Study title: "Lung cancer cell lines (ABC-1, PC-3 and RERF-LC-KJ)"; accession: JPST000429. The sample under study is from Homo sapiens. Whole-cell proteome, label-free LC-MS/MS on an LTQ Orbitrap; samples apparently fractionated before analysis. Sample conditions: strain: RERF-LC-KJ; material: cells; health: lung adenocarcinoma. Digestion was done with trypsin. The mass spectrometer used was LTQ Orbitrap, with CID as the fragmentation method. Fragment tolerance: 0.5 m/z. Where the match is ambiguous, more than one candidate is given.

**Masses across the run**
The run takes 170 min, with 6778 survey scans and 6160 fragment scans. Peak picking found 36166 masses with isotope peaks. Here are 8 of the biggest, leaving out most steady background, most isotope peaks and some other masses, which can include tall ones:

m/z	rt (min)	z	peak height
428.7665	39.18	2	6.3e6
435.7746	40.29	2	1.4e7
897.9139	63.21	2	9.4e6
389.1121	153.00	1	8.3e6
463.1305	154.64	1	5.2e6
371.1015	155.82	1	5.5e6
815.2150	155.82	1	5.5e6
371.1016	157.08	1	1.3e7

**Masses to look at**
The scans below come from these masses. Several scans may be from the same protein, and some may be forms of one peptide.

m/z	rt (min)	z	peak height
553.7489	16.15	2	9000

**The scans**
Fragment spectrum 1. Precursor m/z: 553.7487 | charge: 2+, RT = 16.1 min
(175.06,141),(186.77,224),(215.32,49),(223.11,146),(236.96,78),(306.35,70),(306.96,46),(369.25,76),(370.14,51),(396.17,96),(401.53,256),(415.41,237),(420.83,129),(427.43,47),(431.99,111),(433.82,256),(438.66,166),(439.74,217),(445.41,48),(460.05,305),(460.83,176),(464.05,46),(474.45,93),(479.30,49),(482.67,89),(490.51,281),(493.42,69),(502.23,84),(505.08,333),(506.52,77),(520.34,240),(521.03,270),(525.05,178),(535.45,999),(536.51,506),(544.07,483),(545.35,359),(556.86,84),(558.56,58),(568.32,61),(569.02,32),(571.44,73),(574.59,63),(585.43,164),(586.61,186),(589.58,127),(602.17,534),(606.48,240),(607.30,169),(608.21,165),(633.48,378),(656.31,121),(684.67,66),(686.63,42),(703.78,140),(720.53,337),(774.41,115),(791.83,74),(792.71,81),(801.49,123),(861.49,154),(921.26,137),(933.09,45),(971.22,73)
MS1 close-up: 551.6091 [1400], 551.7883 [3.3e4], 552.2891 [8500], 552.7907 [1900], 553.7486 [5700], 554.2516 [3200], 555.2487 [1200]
Leading candidate: GEEASQAQMR, 0.99
Annotated peaks: {"y1": 175.06, "b2": 186.77, "y7^2": 396.17, "y4": 505.08, "y9^2": 525.05, "b6": 602.17, "y5": 633.48, "y6": 720.53}

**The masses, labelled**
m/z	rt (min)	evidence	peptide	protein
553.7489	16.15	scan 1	GEEASQAQMR	DST